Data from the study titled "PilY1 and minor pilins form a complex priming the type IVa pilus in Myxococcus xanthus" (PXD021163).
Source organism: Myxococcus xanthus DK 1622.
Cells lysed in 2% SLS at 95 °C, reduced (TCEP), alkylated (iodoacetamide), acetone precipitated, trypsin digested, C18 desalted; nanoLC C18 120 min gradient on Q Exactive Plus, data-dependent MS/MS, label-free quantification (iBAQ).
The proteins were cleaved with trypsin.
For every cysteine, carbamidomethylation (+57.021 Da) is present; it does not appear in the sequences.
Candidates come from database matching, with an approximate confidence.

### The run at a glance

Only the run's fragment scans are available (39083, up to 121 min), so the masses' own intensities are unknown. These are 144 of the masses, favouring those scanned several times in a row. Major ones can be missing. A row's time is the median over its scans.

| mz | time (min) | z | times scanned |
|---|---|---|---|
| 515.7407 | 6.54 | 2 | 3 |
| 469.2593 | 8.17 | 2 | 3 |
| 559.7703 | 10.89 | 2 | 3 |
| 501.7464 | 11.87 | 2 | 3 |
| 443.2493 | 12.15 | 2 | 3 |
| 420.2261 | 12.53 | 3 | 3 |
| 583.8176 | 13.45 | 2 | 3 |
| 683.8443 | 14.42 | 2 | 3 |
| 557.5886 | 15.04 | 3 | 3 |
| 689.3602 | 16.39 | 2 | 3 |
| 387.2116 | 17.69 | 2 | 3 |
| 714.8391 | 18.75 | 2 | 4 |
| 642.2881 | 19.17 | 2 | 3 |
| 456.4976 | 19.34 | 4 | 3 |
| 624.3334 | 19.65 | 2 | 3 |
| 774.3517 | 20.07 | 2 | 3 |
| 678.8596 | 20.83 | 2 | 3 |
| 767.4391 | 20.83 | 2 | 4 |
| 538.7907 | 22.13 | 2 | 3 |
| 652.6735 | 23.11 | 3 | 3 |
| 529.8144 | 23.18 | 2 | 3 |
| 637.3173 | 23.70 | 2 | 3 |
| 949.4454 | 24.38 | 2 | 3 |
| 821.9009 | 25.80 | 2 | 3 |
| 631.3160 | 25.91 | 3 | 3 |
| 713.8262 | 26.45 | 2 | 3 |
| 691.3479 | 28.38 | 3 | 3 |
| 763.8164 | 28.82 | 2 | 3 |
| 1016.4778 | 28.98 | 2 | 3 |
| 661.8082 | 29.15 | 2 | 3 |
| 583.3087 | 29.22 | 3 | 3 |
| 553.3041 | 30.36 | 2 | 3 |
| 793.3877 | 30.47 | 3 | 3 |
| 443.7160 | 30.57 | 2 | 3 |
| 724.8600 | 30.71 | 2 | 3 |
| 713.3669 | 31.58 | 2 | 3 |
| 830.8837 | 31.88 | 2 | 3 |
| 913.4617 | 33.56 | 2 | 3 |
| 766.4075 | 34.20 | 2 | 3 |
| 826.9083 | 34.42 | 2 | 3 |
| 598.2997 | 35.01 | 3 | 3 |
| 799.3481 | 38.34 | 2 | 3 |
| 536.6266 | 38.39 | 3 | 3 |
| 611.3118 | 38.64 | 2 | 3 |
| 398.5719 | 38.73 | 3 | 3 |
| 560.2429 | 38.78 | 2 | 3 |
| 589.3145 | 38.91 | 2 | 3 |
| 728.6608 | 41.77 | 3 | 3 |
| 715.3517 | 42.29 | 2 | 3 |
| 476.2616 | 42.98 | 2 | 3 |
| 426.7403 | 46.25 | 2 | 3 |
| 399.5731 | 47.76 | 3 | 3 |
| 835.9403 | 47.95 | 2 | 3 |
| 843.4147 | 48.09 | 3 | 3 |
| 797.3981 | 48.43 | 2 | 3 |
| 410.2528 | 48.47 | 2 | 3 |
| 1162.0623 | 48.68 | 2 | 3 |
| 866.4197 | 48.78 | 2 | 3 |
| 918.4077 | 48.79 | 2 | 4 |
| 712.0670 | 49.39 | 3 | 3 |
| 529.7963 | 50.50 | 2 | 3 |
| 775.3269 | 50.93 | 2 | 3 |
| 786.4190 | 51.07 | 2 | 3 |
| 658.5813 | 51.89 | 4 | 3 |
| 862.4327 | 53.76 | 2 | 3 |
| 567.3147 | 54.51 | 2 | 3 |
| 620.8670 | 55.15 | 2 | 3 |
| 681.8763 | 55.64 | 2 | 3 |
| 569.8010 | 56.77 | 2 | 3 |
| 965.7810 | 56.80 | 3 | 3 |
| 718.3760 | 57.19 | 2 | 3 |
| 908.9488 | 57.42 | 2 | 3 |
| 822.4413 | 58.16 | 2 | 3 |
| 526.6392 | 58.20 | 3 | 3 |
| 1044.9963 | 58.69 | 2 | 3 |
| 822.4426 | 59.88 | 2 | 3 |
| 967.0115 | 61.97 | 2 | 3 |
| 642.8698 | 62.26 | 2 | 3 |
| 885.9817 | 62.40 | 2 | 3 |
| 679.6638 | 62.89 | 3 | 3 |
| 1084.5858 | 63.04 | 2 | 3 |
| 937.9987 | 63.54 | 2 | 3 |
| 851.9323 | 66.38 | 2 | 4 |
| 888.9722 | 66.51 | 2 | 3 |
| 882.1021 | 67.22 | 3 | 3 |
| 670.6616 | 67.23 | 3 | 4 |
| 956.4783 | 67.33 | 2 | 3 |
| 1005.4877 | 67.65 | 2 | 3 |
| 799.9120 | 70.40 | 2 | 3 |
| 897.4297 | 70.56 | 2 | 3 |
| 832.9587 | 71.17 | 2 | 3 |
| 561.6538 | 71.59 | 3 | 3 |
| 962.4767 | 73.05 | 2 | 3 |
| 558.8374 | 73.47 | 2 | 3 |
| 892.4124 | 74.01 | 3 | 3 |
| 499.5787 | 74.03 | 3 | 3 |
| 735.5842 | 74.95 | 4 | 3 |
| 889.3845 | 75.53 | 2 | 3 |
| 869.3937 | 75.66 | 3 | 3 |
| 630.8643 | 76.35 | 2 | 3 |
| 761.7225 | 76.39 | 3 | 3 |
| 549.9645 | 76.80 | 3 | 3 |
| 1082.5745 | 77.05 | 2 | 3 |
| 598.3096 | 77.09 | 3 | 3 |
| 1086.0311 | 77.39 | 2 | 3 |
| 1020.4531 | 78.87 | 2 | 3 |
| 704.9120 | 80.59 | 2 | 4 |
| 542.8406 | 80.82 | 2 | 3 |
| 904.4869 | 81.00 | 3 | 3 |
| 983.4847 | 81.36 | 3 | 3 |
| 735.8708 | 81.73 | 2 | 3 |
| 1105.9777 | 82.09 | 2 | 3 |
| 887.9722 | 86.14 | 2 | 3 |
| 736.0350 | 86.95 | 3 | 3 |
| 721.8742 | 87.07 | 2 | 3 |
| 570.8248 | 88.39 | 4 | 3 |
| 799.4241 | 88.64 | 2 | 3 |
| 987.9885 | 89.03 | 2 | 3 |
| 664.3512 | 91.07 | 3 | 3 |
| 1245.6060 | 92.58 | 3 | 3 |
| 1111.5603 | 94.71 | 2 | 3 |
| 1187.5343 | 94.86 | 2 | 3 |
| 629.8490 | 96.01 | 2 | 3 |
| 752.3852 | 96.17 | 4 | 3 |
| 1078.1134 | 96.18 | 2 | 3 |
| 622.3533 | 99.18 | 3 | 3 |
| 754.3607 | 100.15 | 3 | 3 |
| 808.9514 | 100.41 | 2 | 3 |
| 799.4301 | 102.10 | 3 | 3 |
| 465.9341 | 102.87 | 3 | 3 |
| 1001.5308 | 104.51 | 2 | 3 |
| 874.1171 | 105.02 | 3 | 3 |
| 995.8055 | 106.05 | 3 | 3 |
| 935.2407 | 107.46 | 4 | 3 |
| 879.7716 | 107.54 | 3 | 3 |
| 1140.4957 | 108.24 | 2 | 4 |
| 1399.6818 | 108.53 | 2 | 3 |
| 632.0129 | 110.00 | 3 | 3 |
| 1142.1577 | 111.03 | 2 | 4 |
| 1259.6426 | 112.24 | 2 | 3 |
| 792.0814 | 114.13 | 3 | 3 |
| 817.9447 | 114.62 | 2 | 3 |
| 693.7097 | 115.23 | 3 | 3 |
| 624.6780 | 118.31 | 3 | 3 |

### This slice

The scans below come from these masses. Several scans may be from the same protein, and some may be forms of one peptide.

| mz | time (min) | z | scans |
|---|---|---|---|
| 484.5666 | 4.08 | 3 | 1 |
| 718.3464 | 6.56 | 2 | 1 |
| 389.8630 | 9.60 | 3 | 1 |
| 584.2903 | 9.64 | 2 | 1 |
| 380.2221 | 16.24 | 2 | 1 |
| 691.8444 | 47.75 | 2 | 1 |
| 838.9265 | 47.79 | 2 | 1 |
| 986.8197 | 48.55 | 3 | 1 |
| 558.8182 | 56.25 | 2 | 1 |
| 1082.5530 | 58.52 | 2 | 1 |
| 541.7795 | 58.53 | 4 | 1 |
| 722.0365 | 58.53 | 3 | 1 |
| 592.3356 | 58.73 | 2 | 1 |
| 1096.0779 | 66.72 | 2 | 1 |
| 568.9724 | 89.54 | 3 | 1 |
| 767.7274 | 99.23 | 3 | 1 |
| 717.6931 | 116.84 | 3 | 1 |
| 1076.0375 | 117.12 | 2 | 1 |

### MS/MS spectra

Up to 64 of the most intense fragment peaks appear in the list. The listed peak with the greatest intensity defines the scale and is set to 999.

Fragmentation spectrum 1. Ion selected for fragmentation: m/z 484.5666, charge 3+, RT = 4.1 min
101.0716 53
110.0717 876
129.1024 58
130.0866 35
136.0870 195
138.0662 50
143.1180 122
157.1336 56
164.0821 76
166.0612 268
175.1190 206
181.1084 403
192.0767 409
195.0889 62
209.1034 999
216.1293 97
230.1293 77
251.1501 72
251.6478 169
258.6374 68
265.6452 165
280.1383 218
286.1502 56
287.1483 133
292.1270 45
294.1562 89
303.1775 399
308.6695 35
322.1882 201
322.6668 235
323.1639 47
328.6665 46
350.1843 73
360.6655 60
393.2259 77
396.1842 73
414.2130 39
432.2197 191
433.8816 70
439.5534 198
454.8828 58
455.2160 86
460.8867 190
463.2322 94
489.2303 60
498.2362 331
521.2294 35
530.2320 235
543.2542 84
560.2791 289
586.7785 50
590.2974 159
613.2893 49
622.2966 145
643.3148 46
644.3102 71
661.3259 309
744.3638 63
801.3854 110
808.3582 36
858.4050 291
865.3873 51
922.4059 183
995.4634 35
Proposed peptides:
  AHALHGGM[Oxidation]TQEQR, 99%
Protein: DEAD-box ATP-dependent RNA helicase RhpA (deaD, Q1D5I0)
Marked peaks: b2 209.1034 | imm H 110.0717 | a2 181.1084 | y2 303.1775 | y9-CH4SO++ 498.2362 | y5 661.3259 | y8-CH4SO 858.4050 | y4 560.2791 | b7++ 322.6668 | y9++ 530.2320 | b3 280.1383 | y1 175.1190 | internal HAL 322.1882 | y3 432.2197 | y12+++ 460.8867 | y8 922.4059 | b5++ 265.6452 | y11-CH4SO++ 590.2974 | y11++ 622.2966 | y7-CH4SO 801.3854 | parent-CH4SO+++ 463.2322 | b6++ 294.1562 | y4-NH3 543.2542 | b4 393.2259 | b8++ 396.1842 | internal LH 251.1501 | y6-CH4SO 744.3638 | internal HG 195.0889 | y2-NH3 286.1502 | imm Q 101.0716 | y7 865.3873 | y10++ 586.7785 | y11-H2O++ 613.2893 | y5-H2O 643.3148 | y3-H2O 414.2130 | y6 808.3582 | y9-H2O++ 521.2294 | y9-CH4SO 995.4634

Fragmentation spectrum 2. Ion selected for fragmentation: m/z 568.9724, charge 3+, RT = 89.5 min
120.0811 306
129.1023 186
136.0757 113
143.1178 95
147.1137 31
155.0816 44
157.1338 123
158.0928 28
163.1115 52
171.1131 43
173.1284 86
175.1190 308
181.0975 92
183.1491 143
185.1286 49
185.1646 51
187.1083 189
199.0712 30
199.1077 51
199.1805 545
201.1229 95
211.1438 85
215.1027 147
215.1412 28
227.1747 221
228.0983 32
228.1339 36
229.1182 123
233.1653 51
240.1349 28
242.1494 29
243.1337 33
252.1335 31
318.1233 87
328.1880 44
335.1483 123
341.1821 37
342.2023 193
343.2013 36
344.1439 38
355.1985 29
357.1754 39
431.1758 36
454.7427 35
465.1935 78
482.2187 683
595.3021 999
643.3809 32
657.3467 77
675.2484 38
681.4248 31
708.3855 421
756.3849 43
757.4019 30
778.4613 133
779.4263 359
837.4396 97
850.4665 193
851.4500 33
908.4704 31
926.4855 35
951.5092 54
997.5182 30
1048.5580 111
Proposed peptides:
  LLDVESPTAAIIFCR, 99%
Protein: DEAD-box ATP-dependent RNA helicase RhpA (deaD, Q1D5I0)
Marked peaks: y4 595.3021 | y3 482.2187 | a2 199.1805 | y5 708.3855 | y6 779.4263 | y1 175.1190 | imm F 120.0811 | b2 227.1747 | y7 850.4665 | b3 342.2023 | internal DV-CO 187.1083 | internal DV 215.1027 | internal AI-CO 157.1338 | internal LD 229.1182 | y2 335.1483 | y9 1048.5580 | b8-H2O 837.4396 | internal LD-CO 201.1229 | internal PT-H2O 181.0975 | y2-NH3 318.1233 | y3-NH3 465.1935 | b6 657.3467 | y8 951.5092 | internal PT 199.1077 | internal AI 185.1286 | internal LDV 328.1880 | internal PT-CO 171.1131 | internal SPTA 357.1754 | internal DVE 344.1439 | internal PTAA 341.1821 | internal DVES 431.1758 | b9 926.4855 | b9-H2O 908.4704 | b10 997.5182 | y1-NH3 158.0928

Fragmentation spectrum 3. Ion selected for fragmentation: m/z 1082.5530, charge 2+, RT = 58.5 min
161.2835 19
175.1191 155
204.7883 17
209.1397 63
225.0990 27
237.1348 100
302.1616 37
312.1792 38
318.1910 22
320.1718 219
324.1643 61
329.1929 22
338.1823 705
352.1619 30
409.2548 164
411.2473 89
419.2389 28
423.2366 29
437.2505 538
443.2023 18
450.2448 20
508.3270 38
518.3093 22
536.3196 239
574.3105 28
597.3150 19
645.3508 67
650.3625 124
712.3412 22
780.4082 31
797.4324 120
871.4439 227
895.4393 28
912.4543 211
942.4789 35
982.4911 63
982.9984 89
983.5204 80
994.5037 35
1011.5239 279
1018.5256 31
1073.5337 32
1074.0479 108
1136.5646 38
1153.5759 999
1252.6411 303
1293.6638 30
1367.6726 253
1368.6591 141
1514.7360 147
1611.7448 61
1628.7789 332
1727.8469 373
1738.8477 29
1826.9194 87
Proposed peptides:
  LSHVVNFDVPNAPEAYVHR, 99%
Protein: DEAD-box ATP-dependent RNA helicase RhpA (deaD, Q1D5I0)
Marked peaks: y10 1153.5759 | b3 338.1823 | b4 437.2505 | y15 1727.8469 | y14 1628.7789 | y11 1252.6411 | b9 1011.5239 | y12 1367.6726 | b5 536.3196 | y7 871.4439 | b3-H2O 320.1718 | b8 912.4543 | a4 409.2548 | y1 175.1191 | y13 1514.7360 | b6 650.3625 | b7 797.4324 | parent-NH3++ 1074.0479 | internal HV 237.1348 | y17++ M+1 982.9984 | y3 411.2473 | y16 1826.9194 | y5 645.3508 | internal HV-CO 209.1397 | y17++ 982.4911 | internal SHV 324.1643 | y14-NH3 1611.7448 | a5 508.3270 | y2 312.1792 | b9-NH3 994.5037 | y8 942.4789 | b7-NH3 780.4082 | b12 1293.6638 | internal SHVV 423.2366 | y4 574.3105 | b4-H2O 419.2389 | b8-NH3 895.4393 | internal SH 225.0990 | b5-H2O 518.3093 | internal HVVN 450.2448

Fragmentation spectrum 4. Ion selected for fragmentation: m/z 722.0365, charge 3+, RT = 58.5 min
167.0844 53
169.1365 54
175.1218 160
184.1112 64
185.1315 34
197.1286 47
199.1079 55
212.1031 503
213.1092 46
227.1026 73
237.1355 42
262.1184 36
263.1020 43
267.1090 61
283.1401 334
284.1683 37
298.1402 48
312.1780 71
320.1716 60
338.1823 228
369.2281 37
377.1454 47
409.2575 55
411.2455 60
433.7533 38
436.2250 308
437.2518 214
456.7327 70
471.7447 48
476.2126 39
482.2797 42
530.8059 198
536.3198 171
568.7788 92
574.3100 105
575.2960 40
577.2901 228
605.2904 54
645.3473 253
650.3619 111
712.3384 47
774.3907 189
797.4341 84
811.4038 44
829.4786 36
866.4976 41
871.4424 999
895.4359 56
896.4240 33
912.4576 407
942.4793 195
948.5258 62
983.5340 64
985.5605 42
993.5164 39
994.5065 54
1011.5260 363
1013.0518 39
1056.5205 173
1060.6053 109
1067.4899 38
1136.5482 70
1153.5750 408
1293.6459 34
Same neutral mass as scan 3, at another charge and at about the same time. Shared peaks include scan 3's y1, y2, y3, y4, y5, y7, y8 and y10.
Proposed peptides:
  LSHVVNFDVPNAPEAYVHR, 99%
Protein: DEAD-box ATP-dependent RNA helicase RhpA (deaD, Q1D5I0)
Marked peaks: y7 871.4424 | internal PN 212.1031 | y10 1153.5750 | b8 912.4576 | b9 1011.5260 | internal PNA 283.1401 | y7++ 436.2250 | y5 645.3473 | b3 338.1823 | y10++ 577.2901 | b4 437.2518 | y8 942.4793 | y6 774.3907 | y9 1056.5205 | b5 536.3198 | y1 175.1218 | b6 650.3619 | y4 574.3100 | y10-NH3++ 568.7788 | b7 797.4341 | internal PE 227.1026 | y2 312.1780 | b8++ 456.7327 | y10-NH3 1136.5482 | a9 983.5340 | y3 411.2455 | b3-H2O 320.1716 | b8-NH3 895.4359 | internal PE-CO 199.1079 | a4 409.2575 | b9-NH3 994.5065 | internal APE 298.1402 | y8++ 471.7447 | internal NFD 377.1454 | internal VP 197.1286 | internal FD 263.1020 | internal HV 237.1355 | internal VNFD 476.2126 | b9-H2O 993.5164 | internal NF 262.1184

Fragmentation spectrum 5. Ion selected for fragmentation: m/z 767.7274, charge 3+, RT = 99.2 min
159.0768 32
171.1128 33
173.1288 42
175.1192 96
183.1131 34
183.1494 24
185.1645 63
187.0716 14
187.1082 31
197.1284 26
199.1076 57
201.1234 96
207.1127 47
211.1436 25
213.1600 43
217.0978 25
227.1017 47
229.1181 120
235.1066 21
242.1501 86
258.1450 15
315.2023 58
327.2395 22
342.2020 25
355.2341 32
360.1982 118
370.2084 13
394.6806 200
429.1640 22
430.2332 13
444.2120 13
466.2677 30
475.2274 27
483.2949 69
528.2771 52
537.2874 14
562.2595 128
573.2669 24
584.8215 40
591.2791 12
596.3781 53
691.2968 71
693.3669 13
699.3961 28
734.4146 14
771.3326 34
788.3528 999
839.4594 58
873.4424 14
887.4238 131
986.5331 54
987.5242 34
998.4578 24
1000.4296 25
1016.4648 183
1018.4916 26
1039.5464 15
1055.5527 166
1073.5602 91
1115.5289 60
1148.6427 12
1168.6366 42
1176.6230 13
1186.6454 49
Proposed peptides:
  IGAIQIGDAFSLVEVPESDANR, 99%
Protein: DEAD-box ATP-dependent RNA helicase RhpA (deaD, Q1D5I0)
Marked peaks: y7 788.3528 | y7++ 394.6806 | y9 1016.4648 | b11-H2O 1055.5527 | y8 887.4238 | y5 562.2595 | internal VE 229.1181 | y3 360.1982 | y1 175.1192 | internal SL 201.1234 | b11 1073.5602 | b3 242.1501 | y6 691.2968 | b5 483.2949 | internal LV-CO 185.1645 | y10 1115.5289 | b9 839.4594 | internal PE-CO 199.1076 | b10 986.5331 | b6 596.3781 | b12 1186.6454 | internal PE 227.1017 | internal FS-CO 207.1127 | internal LV 213.1600 | b12-H2O 1168.6366 | internal SL-CO 173.1288 | y7-NH3 771.3326 | internal SL-H2O 183.1131 | b2 171.1128 | internal DA-CO 159.0768 | b4 355.2341 | b5-NH3 466.2677 | y4 475.2274 | internal VP 197.1284 | internal FS-H2O 217.0978 | internal LVE 342.2020 | y9-H2O 998.4578 | internal PESD 429.1640 | a4 327.2395 | internal FS 235.1066 | internal DA 187.0716 | internal GAIQ 370.2084 | y8++ 444.2120

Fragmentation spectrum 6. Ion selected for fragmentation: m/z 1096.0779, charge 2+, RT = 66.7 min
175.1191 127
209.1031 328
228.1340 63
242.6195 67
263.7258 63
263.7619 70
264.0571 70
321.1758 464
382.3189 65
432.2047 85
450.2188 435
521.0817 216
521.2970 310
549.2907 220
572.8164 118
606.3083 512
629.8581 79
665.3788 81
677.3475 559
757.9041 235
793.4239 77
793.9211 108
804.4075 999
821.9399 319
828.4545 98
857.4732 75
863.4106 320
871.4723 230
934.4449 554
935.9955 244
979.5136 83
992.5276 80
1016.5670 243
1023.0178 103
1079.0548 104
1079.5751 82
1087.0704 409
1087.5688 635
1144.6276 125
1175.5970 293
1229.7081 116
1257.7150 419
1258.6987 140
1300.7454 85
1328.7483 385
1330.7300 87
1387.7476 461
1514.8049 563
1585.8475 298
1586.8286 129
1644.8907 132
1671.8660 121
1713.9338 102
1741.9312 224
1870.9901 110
Proposed peptides:
  HAGVRPADLVGAIAGEAGVESSK, 99%
Protein: DEAD-box ATP-dependent RNA helicase RhpA (deaD, Q1D5I0)
Marked peaks: b8 804.4075 | parent-NH3++ 1087.5688 | b16 1514.8049 | y7 677.3475 | y10 934.4449 | y6 606.3083 | y3 321.1758 | y15 1387.7476 | y4 450.2188 | b13 1257.7150 | parent-H2O++ 1087.0704 | b14 1328.7483 | b2 209.1031 | y9 863.4106 | b18++ 821.9399 | b5 521.2970 | b17 1585.8475 | y13 1175.5970 | b20++ 935.9955 | b10 1016.5670 | b16++ 757.9041 | b19++ 871.4723 | b19 1741.9312 | y5 549.2907 | b12 1144.6276 | b12++ 572.8164 | a13 1229.7081 | b20 1870.9901 | b17++ M+1 793.9211 | b22++ 1023.0178 | a19 1713.9338 | a14 1300.7454 | y4-H2O 432.2047 | b21++ 979.5136 | b17++ 793.4239 | internal AGV 228.1340

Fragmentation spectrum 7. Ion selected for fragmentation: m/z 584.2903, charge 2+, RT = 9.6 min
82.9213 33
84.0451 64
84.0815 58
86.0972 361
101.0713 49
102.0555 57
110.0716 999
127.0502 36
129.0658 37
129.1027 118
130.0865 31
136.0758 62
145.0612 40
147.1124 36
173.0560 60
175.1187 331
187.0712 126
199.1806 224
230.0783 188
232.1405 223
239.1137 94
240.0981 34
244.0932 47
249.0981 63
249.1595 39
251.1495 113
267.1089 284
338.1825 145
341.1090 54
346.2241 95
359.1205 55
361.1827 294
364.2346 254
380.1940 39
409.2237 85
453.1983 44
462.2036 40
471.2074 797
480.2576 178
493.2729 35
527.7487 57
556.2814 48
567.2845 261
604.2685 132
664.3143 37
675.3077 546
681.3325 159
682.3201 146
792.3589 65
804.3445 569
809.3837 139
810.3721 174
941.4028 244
Proposed peptides:
  LLHEAQDEGR, 99%
Protein: DEAD-box ATP-dependent RNA helicase RhpA (deaD, Q1D5I0)
Marked peaks: imm H 110.0716 | y8++ 471.2074 | y7 804.3445 | y6 675.3077 | imm L/I 86.0972 | y1 175.1187 | y3 361.1827 | internal HE 267.1089 | b3 364.2346 | y8 941.4028 | a2 199.1806 | y2 232.1405 | y5 604.2685 | internal EG 187.0712 | internal LH 251.1495 | b3-H2O 346.2241 | internal HE-CO 239.1137 | imm E-H2O 84.0451 | internal HE-H2O 249.0981 | imm E 102.0555 | y9++ 527.7487 | imm Q 101.0713 | internal QD 244.0932 | y8-H2O++ 462.2036 | internal LHE 380.1940 | b4 493.2729

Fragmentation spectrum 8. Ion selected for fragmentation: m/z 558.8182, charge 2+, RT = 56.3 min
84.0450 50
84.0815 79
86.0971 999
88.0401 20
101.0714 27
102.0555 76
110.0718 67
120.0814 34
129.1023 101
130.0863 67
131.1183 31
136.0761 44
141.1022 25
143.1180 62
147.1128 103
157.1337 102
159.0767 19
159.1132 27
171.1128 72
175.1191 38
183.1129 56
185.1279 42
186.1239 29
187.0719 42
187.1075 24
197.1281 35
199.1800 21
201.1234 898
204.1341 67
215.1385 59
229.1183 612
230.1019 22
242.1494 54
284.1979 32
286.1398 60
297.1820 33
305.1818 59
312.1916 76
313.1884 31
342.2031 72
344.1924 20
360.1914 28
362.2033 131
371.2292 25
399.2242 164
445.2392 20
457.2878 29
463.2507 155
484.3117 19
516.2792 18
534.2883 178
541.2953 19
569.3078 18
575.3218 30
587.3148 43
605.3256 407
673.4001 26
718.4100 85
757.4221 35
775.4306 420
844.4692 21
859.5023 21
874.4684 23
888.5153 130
Proposed peptides:
  DLLGIAATGTGK, 99%
Protein: DEAD-box ATP-dependent RNA helicase RhpA (deaD, Q1D5I0)
Marked peaks: imm L/I 86.0971 | a2 201.1234 | b2 229.1183 | y9 775.4306 | y7 605.3256 | y6 534.2883 | b4 399.2242 | y5 463.2507 | y4 362.2033 | y10 888.5153 | y1 147.1128 | internal IA-CO 157.1337 | y1-H2O 129.1023 | y8 718.4100 | imm K-NH3 84.0815 | b3 342.2031 | internal LG 171.1128 | y2 204.1341 | y1-NH3 130.0863 | internal LG-CO 143.1180 | y3 305.1818 | internal GIA 242.1494 | y7-H2O 587.3148 | internal IA 185.1279 | y9-H2O 757.4221 | internal LLG 284.1979 | internal GIAA 313.1884 | y2-H2O 186.1239 | a4 371.2292 | y2-NH3 187.1075 | a1 88.0401 | y4-H2O 344.1924 | y5-H2O 445.2392 | internal TG 159.0767 | y6-H2O 516.2792

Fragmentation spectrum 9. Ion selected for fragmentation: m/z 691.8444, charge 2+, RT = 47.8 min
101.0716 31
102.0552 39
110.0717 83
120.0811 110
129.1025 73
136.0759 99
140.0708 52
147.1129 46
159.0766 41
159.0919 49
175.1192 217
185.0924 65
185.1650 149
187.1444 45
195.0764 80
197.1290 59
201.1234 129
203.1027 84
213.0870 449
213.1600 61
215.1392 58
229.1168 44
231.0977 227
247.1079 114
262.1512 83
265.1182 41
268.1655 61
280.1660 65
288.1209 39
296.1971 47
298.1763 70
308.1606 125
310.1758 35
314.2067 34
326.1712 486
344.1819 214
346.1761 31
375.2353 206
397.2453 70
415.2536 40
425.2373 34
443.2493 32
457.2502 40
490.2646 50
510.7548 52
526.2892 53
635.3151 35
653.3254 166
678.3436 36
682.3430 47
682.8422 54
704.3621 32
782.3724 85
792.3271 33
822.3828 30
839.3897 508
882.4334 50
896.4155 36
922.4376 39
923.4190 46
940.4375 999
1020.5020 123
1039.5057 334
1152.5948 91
Proposed peptides:
  ETLVTGEYDSLR, 99%
Protein: DEAD-box ATP-dependent RNA helicase RhpA (deaD, Q1D5I0)
Marked peaks: y8 940.4375 | y7 839.3897 | b3-H2O 326.1712 | b2-H2O 213.0870 | y9 1039.5057 | b2 231.0977 | y1 175.1192 | b3 344.1819 | y3 375.2353 | y5 653.3254 | internal LV-CO 185.1650 | internal VT 201.1234 | imm Y 136.0759 | y10 1152.5948 | y6 782.3724 | a2 203.1027 | internal LV 213.1600 | internal TL-H2O 197.1290 | internal TL 215.1392 | parent-H2O++ 682.8422 | b5-H2O 526.2892 | y4 490.2646 | internal TLV-H2O 296.1971 | y8-NH3 923.4190 | internal TL-CO 187.1444 | internal TG 159.0766 | a4 415.2536 | internal TGE 288.1209 | a1 102.0552 | y5-H2O 635.3151 | internal TLV 314.2067 | b4-H2O 425.2373 | b4 443.2493

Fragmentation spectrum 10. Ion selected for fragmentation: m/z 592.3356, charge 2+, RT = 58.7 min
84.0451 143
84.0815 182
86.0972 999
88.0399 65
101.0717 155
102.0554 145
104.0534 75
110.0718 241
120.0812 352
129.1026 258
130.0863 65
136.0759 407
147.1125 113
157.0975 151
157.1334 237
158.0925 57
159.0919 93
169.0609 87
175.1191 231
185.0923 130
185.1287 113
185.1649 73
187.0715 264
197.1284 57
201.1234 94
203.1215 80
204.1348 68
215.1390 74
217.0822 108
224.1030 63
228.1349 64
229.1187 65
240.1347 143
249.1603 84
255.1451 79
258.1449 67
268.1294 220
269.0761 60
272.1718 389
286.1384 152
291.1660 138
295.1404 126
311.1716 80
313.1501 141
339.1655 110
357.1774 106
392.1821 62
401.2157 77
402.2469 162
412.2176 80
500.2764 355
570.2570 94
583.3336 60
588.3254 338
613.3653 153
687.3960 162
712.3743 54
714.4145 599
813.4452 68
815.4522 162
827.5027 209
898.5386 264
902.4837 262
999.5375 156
Proposed peptides:
  EGVAITLVEPR, 99%
Protein: DEAD-box ATP-dependent RNA helicase RhpA (deaD, Q1D5I0)
Marked peaks: imm L/I 86.0972 | y6 714.4145 | y2 272.1718 | y4 500.2764 | b2 187.0715 | y8 898.5386 | internal GV-CO 129.1026 | internal AI-CO 157.1334 | y1 175.1191 | b3-H2O 268.1294 | y7 827.5027 | y5 613.3653 | b3 286.1384 | internal GV 157.0975 | a1 102.0554 | imm E-H2O 84.0451 | internal AI 185.1287 | b4-H2O 339.1655 | b4 357.1774 | internal VE-CO 201.1234 | b2-H2O 169.0609 | y2-NH3 255.1451 | y3 401.2157 | internal IT 215.1390 | a3 258.1449 | internal VE 229.1187 | internal GVA 228.1349 | parent-H2O++ 583.3336 | internal IT-H2O 197.1284 | y1-NH3 158.0925

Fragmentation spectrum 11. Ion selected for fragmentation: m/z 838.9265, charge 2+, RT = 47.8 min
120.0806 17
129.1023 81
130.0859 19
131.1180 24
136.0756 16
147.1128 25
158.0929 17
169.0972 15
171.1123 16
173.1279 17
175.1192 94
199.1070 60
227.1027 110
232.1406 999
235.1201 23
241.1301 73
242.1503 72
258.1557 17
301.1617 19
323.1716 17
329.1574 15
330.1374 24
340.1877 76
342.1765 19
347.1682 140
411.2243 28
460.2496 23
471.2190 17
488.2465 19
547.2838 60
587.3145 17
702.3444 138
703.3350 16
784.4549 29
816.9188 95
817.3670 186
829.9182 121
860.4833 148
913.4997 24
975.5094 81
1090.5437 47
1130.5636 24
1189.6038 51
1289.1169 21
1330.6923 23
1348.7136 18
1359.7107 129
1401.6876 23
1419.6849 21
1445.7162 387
Proposed peptides:
  TRTEVDDLTVSLN[Deamidated]GR, 99%
Protein: DEAD-box ATP-dependent RNA helicase RhpA (deaD, Q1D5I0)
Marked peaks: y2 232.1406 | b13 1445.7162 | b7 817.3670 | y8 860.4833 | y3 347.1682 | b6 702.3444 | parent-H2O++ 829.9182 | y1 175.1192 | y9 975.5094 | b2-NH3 241.1301 | y5 547.2838 | y11 1189.6038 | y10 1090.5437 | b10 1130.5636 | y3-NH3 330.1374 | y13-H2O 1401.6876 | b12 1330.6923 | y4 460.2496 | y13 1419.6849 | b3-NH3 342.1765 | b4 488.2465 | y1-NH3 158.0929 | b5 587.3145 | b4-NH3 471.2190 | b2 258.1557 | y3-H2O 329.1574

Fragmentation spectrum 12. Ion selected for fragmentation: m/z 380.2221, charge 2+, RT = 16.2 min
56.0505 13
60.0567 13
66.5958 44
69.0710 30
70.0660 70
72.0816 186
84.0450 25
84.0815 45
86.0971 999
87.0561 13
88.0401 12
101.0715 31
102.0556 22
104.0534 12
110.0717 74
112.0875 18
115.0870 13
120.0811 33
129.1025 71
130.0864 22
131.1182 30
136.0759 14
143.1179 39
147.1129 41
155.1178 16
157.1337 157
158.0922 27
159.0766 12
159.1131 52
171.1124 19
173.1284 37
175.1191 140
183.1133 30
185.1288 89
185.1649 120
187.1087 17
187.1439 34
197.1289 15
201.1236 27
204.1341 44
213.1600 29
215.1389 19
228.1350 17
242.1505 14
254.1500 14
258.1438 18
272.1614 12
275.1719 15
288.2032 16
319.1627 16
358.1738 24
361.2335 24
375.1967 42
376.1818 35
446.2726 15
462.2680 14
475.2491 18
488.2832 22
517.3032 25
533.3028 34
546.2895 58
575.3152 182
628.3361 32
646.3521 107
Proposed peptides:
  IASIAER, 98%
Protein: DEAD-box ATP-dependent RNA helicase RhpA (deaD, Q1D5I0)
Marked peaks: imm L/I 86.0971 | y5 575.3152 | a2 157.1337 | y1 175.1191 | y6 646.3521 | b2 185.1288 | y3 375.1967 | internal SI-CO 173.1284 | y6-H2O 628.3361 | internal SI-H2O 183.1133 | internal SI 201.1236 | y1-NH3 158.0922 | imm E-H2O 84.0450 | y3-NH3 358.1738 | imm E 102.0556 | y4 488.2832 | imm R-NH3 112.0875 | b3-H2O 254.1500 | internal AS 159.0766 | b3 272.1614

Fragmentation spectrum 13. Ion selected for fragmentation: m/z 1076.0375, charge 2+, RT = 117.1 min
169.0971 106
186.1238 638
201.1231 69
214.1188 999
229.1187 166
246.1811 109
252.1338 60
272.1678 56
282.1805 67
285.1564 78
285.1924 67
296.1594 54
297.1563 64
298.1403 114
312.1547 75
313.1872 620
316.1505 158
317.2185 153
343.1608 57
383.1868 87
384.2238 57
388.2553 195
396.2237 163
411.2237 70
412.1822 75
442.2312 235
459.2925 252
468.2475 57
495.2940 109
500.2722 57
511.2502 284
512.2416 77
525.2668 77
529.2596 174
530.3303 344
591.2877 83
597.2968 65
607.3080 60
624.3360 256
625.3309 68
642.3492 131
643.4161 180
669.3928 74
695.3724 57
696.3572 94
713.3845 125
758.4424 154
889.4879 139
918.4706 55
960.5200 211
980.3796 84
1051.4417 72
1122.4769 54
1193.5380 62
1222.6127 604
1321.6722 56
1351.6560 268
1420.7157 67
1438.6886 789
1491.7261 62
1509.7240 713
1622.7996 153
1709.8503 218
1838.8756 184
Proposed peptides:
  NVVESLASEFDAMDIAAAAVK, 99%
Protein: DEAD-box ATP-dependent RNA helicase RhpA (deaD, Q1D5I0)
Marked peaks: b2 214.1188 | y14 1438.6886 | y15 1509.7240 | a2 186.1238 | b3 313.1872 | y12 1222.6127 | y6 530.3303 | b5-H2O 511.2502 | y13 1351.6560 | b6-H2O 624.3360 | y5 459.2925 | b4 442.2312 | y17 1709.8503 | y10 960.5200 | y4 388.2553 | y18 1838.8756 | y7 643.4161 | b5 529.2596 | internal VE 229.1187 | internal VES 316.1505 | y8 758.4424 | y3 317.2185 | y16 1622.7996 | y9 889.4879 | b6 642.3492 | b7 713.3845 | internal VES-H2O 298.1403 | y2 246.1811 | b7-NH3 696.3572 | internal AAAA 285.1564 | internal SL 201.1231 | a3 285.1924 | y15-H2O 1491.7261 | b7-H2O 695.3724 | b3-NH3 296.1594

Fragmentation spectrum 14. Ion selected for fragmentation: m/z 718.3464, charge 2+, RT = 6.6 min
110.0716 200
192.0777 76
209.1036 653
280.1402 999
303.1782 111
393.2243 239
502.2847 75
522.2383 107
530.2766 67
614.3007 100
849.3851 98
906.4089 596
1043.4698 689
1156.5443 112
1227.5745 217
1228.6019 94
Against scan 1, the neutral mass is about 16.00 Da lighter. The peaks in common include that scan's b2, b3, b4 and y2. Shifted by that mass, divided by the ion's charge: scan 1's y7 to 849.3851, y8 to 906.4089, y9++ to 522.2383, y11++ to 614.3007.
Proposed peptides:
  AHALHGGMTQEQR, 99%
Protein: DEAD-box ATP-dependent RNA helicase RhpA (deaD, Q1D5I0)
Marked peaks: b3 280.1402 | y9 1043.4698 | b2 209.1036 | y8 906.4089 | b4 393.2243 | y11 1227.5745 | imm H 110.0716 | y10 1156.5443 | y2 303.1782 | y9++ 522.2383 | y11++ 614.3007 | y7 849.3851 | a5 502.2847 | b5 530.2766

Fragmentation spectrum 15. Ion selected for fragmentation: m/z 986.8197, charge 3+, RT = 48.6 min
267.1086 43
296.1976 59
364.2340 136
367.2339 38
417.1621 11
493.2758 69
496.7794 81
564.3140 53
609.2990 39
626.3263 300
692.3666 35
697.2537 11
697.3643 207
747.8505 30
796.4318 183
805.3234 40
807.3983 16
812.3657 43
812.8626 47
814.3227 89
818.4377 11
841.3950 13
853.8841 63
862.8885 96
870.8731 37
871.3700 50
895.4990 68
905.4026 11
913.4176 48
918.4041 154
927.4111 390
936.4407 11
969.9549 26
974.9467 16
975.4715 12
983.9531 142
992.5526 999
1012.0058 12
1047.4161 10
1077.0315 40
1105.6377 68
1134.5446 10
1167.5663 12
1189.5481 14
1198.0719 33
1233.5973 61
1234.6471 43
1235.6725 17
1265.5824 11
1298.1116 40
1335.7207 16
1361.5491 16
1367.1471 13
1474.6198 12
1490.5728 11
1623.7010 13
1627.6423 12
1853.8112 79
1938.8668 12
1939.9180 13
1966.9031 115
Proposed peptides:
  LLHEAQDEGRDTEETEIPVVAPPQER, 99%
Protein: DEAD-box ATP-dependent RNA helicase RhpA (deaD, Q1D5I0)
Marked peaks: y9 992.5526 | b16++ 927.4111 | y5 626.3263 | y6 697.3643 | y7 796.4318 | b16-H2O++ 918.4041 | b17++ 983.9531 | b3 364.2340 | b17 1966.9031 | b15++ 862.8885 | y9++ 496.7794 | b16 1853.8112 | b4 493.2758 | y8 895.4990 | y10 1105.6377 | b15-H2O++ 853.8841 | y22++ 1233.5973 | internal PVV 296.1976 | b5 564.3140 | b14++ M+1 812.8626 | internal HE 267.1086 | b14++ 812.3657 | y23++ 1298.1116 | y5-NH3 609.2990 | internal PVVA 367.2339 | b6 692.3666 | y21++ 1198.0719 | b13++ 747.8505 | b7 807.3983 | y12 1335.7207 | b17-H2O++ 974.9467 | y21-NH3++ 1189.5481 | y18++ 1012.0058 | b8 936.4407

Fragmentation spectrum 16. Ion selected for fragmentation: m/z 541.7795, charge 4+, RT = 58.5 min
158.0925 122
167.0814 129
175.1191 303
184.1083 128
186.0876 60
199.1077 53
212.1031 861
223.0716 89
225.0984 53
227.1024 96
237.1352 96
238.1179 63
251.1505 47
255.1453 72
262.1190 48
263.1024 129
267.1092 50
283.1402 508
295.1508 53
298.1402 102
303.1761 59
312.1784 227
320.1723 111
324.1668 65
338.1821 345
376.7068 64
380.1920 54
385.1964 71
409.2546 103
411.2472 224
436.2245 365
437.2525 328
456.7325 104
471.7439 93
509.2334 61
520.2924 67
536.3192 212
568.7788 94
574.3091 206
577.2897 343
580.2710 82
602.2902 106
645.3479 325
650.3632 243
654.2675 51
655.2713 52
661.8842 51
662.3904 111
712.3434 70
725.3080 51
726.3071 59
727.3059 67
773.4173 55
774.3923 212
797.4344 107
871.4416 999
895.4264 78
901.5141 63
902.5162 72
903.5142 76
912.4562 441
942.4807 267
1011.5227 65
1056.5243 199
Same neutral mass as scan 4, in a different charge state and at about the same time. The peaks in common include scan 4's y5, y6, y7, y7++, y8, y8++, y9 and y10++.
Proposed peptides:
  LSHVVNFDVPNAPEAYVHR, 99%
Protein: DEAD-box ATP-dependent RNA helicase RhpA (deaD, Q1D5I0)
Marked peaks: y7 871.4416 | internal PN 212.1031 | internal PNA 283.1402 | b8 912.4562 | y7++ 436.2245 | b3 338.1821 | y10++ 577.2897 | b4 437.2525 | y5 645.3479 | y1 175.1191 | y8 942.4807 | b6 650.3632 | y2 312.1784 | y3 411.2472 | b5 536.3192 | y6 774.3923 | y4 574.3091 | y9 1056.5243 | internal FD 263.1024 | internal PN-CO 184.1083 | y1-NH3 158.0925 | b3-H2O 320.1723 | b7 797.4344 | b8++ 456.7325 | a4 409.2546 | internal APE 298.1402 | internal PE 227.1024 | internal HV 237.1352 | y10-NH3++ 568.7788 | y8++ 471.7439 | internal PNAPEA 580.2710 | b8-NH3 895.4264 | y10+++ 385.1964 | internal SHV 324.1668 | b9 1011.5227 | internal PNAPE 509.2334 | internal NA 186.0876 | y2-NH3 295.1508 | internal SH 225.0984 | internal PE-CO 199.1077 | internal NF 262.1190
Probably co-isolated: HELCNALGILHKEEGVALR, charge 4, m/z 540.54; its peaks: b2 267.1092 | b3 380.1920 | b5 654.2675 | b6 725.3080 | y7 773.4173 | y8 901.5141

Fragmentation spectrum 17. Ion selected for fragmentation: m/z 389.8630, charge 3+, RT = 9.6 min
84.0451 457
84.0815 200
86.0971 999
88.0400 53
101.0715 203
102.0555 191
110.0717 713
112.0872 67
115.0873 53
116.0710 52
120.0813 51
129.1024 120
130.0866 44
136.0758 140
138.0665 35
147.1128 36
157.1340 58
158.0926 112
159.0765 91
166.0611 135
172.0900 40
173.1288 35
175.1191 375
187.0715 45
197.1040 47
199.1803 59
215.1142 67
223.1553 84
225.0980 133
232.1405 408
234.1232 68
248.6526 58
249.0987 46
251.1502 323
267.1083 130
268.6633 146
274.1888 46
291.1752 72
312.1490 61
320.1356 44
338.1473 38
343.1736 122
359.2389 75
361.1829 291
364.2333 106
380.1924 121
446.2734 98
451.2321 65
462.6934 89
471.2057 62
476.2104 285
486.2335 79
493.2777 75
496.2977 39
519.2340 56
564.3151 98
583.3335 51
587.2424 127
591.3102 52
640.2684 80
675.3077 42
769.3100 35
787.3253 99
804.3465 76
Same neutral mass as scan 7, at another charge and at about the same time. Shared peaks include scan 7's b3, b4, y1, y2, y3, y6, y7 and y8++.
Proposed peptides:
  LLHEAQDEGR, 99%
Protein: DEAD-box ATP-dependent RNA helicase RhpA (deaD, Q1D5I0)
Marked peaks: imm L/I 86.0971 | imm H 110.0717 | imm E-H2O 84.0451 | y2 232.1405 | y1 175.1191 | internal LH 251.1502 | y3 361.1829 | y4 476.2104 | imm Q 101.0715 | imm E 102.0555 | internal HE 267.1083 | y5-NH3 587.2424 | y3-H2O 343.1736 | internal LHE 380.1924 | y1-NH3 158.0926 | b3 364.2333 | y7-NH3 787.3253 | b5 564.3151 | internal EG-CO 159.0765 | y8-NH3++ 462.6934 | internal LH-CO 223.1553 | y7 804.3465 | b4 493.2777 | imm R-NH3 112.0872 | y2-NH3 215.1142 | internal LHEA 451.2321 | y8++ 471.2057 | a2 199.1803 | y9-NH3++ 519.2340 | imm D 88.0400 | internal HE-H2O 249.0987 | internal EG 187.0715 | internal HEA-H2O 320.1356 | y6 675.3077 | y3-H2O++ 172.0900 | internal HEA 338.1473

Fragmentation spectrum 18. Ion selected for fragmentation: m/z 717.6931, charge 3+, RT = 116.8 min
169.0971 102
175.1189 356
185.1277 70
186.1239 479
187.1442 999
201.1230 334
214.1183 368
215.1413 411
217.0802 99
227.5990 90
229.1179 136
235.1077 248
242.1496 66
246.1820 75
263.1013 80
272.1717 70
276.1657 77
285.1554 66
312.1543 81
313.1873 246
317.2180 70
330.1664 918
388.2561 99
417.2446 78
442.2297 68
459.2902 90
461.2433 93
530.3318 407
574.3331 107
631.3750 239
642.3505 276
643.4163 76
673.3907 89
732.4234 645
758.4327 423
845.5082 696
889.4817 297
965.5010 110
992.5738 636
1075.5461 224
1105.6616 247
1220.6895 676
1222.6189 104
Same neutral mass as scan 13, at another charge and at about the same time. Recurring here: that scan's y3, y4, y5, y6, y7, y8, y9 and y12.
Proposed peptides:
  NVVESLASEFDAMDIAAAAVK, 99%
Protein: DEAD-box ATP-dependent RNA helicase RhpA (deaD, Q1D5I0)
Marked peaks: a2 186.1239 | y8 758.4327 | y6 530.3318 | b2 214.1183 | y9 889.4817 | b6 642.3505 | b3 313.1873 | y11 1075.5461 | y12 1222.6189 | y4 388.2561 | y5 459.2902 | y7 643.4163 | y2 246.1820 | y3 317.2180 | b4 442.2297 | internal AAV 242.1496 | internal AAAA 285.1554
Probably co-isolated: TLDLFLTTLLER, charge 2, m/z 717.91; its peaks: y1 175.1189 | b2 215.1413 | b3 330.1664 | y3 417.2446 | y5 631.3750 | y6 732.4234 | y7 845.5082 | y8 992.5738 | y9 1105.6616 | y10 1220.6895

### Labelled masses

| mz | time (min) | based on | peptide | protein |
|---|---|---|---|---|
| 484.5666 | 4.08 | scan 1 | AHALHGGM[Oxidation]TQEQR | deaD |
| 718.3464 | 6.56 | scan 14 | AHALHGGMTQEQR | deaD |
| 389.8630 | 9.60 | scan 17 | LLHEAQDEGR | deaD |
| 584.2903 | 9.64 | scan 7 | LLHEAQDEGR | deaD |
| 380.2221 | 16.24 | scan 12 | IASIAER | deaD |
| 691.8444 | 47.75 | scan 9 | ETLVTGEYDSLR | deaD |
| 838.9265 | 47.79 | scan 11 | TRTEVDDLTVSLN[Deamidated]GR | deaD |
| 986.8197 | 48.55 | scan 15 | LLHEAQDEGRDTEETEIPVVAPPQER | deaD |
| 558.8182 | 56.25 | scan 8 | DLLGIAATGTGK | deaD |
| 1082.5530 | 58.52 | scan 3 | LSHVVNFDVPNAPEAYVHR | deaD |
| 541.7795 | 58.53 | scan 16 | LSHVVNFDVPNAPEAYVHR | deaD |
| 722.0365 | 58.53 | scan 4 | LSHVVNFDVPNAPEAYVHR | deaD |
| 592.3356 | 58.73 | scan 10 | EGVAITLVEPR | deaD |
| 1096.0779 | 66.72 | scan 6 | HAGVRPADLVGAIAGEAGVESSK | deaD |
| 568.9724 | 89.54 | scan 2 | LLDVESPTAAIIFCR | deaD |
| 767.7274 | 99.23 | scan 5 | IGAIQIGDAFSLVEVPESDANR | deaD |
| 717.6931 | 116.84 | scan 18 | NVVESLASEFDAMDIAAAAVK | deaD |
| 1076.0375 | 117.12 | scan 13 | NVVESLASEFDAMDIAAAAVK | deaD |

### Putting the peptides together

- Scans 1, 2, 3, 4, 5, 6, 7, 8, 9, 10, 11, 12, 13, 14, 15, 16, 17 and 18: 13 peptides of DEAD-box ATP-dependent RNA helicase RhpA (deaD, Q1D5I0). These scans cover residues 83-94, 234-240, 282-311, 315-327, 357-375, 385-395, 436-494 and 536-580 of its 602 residues.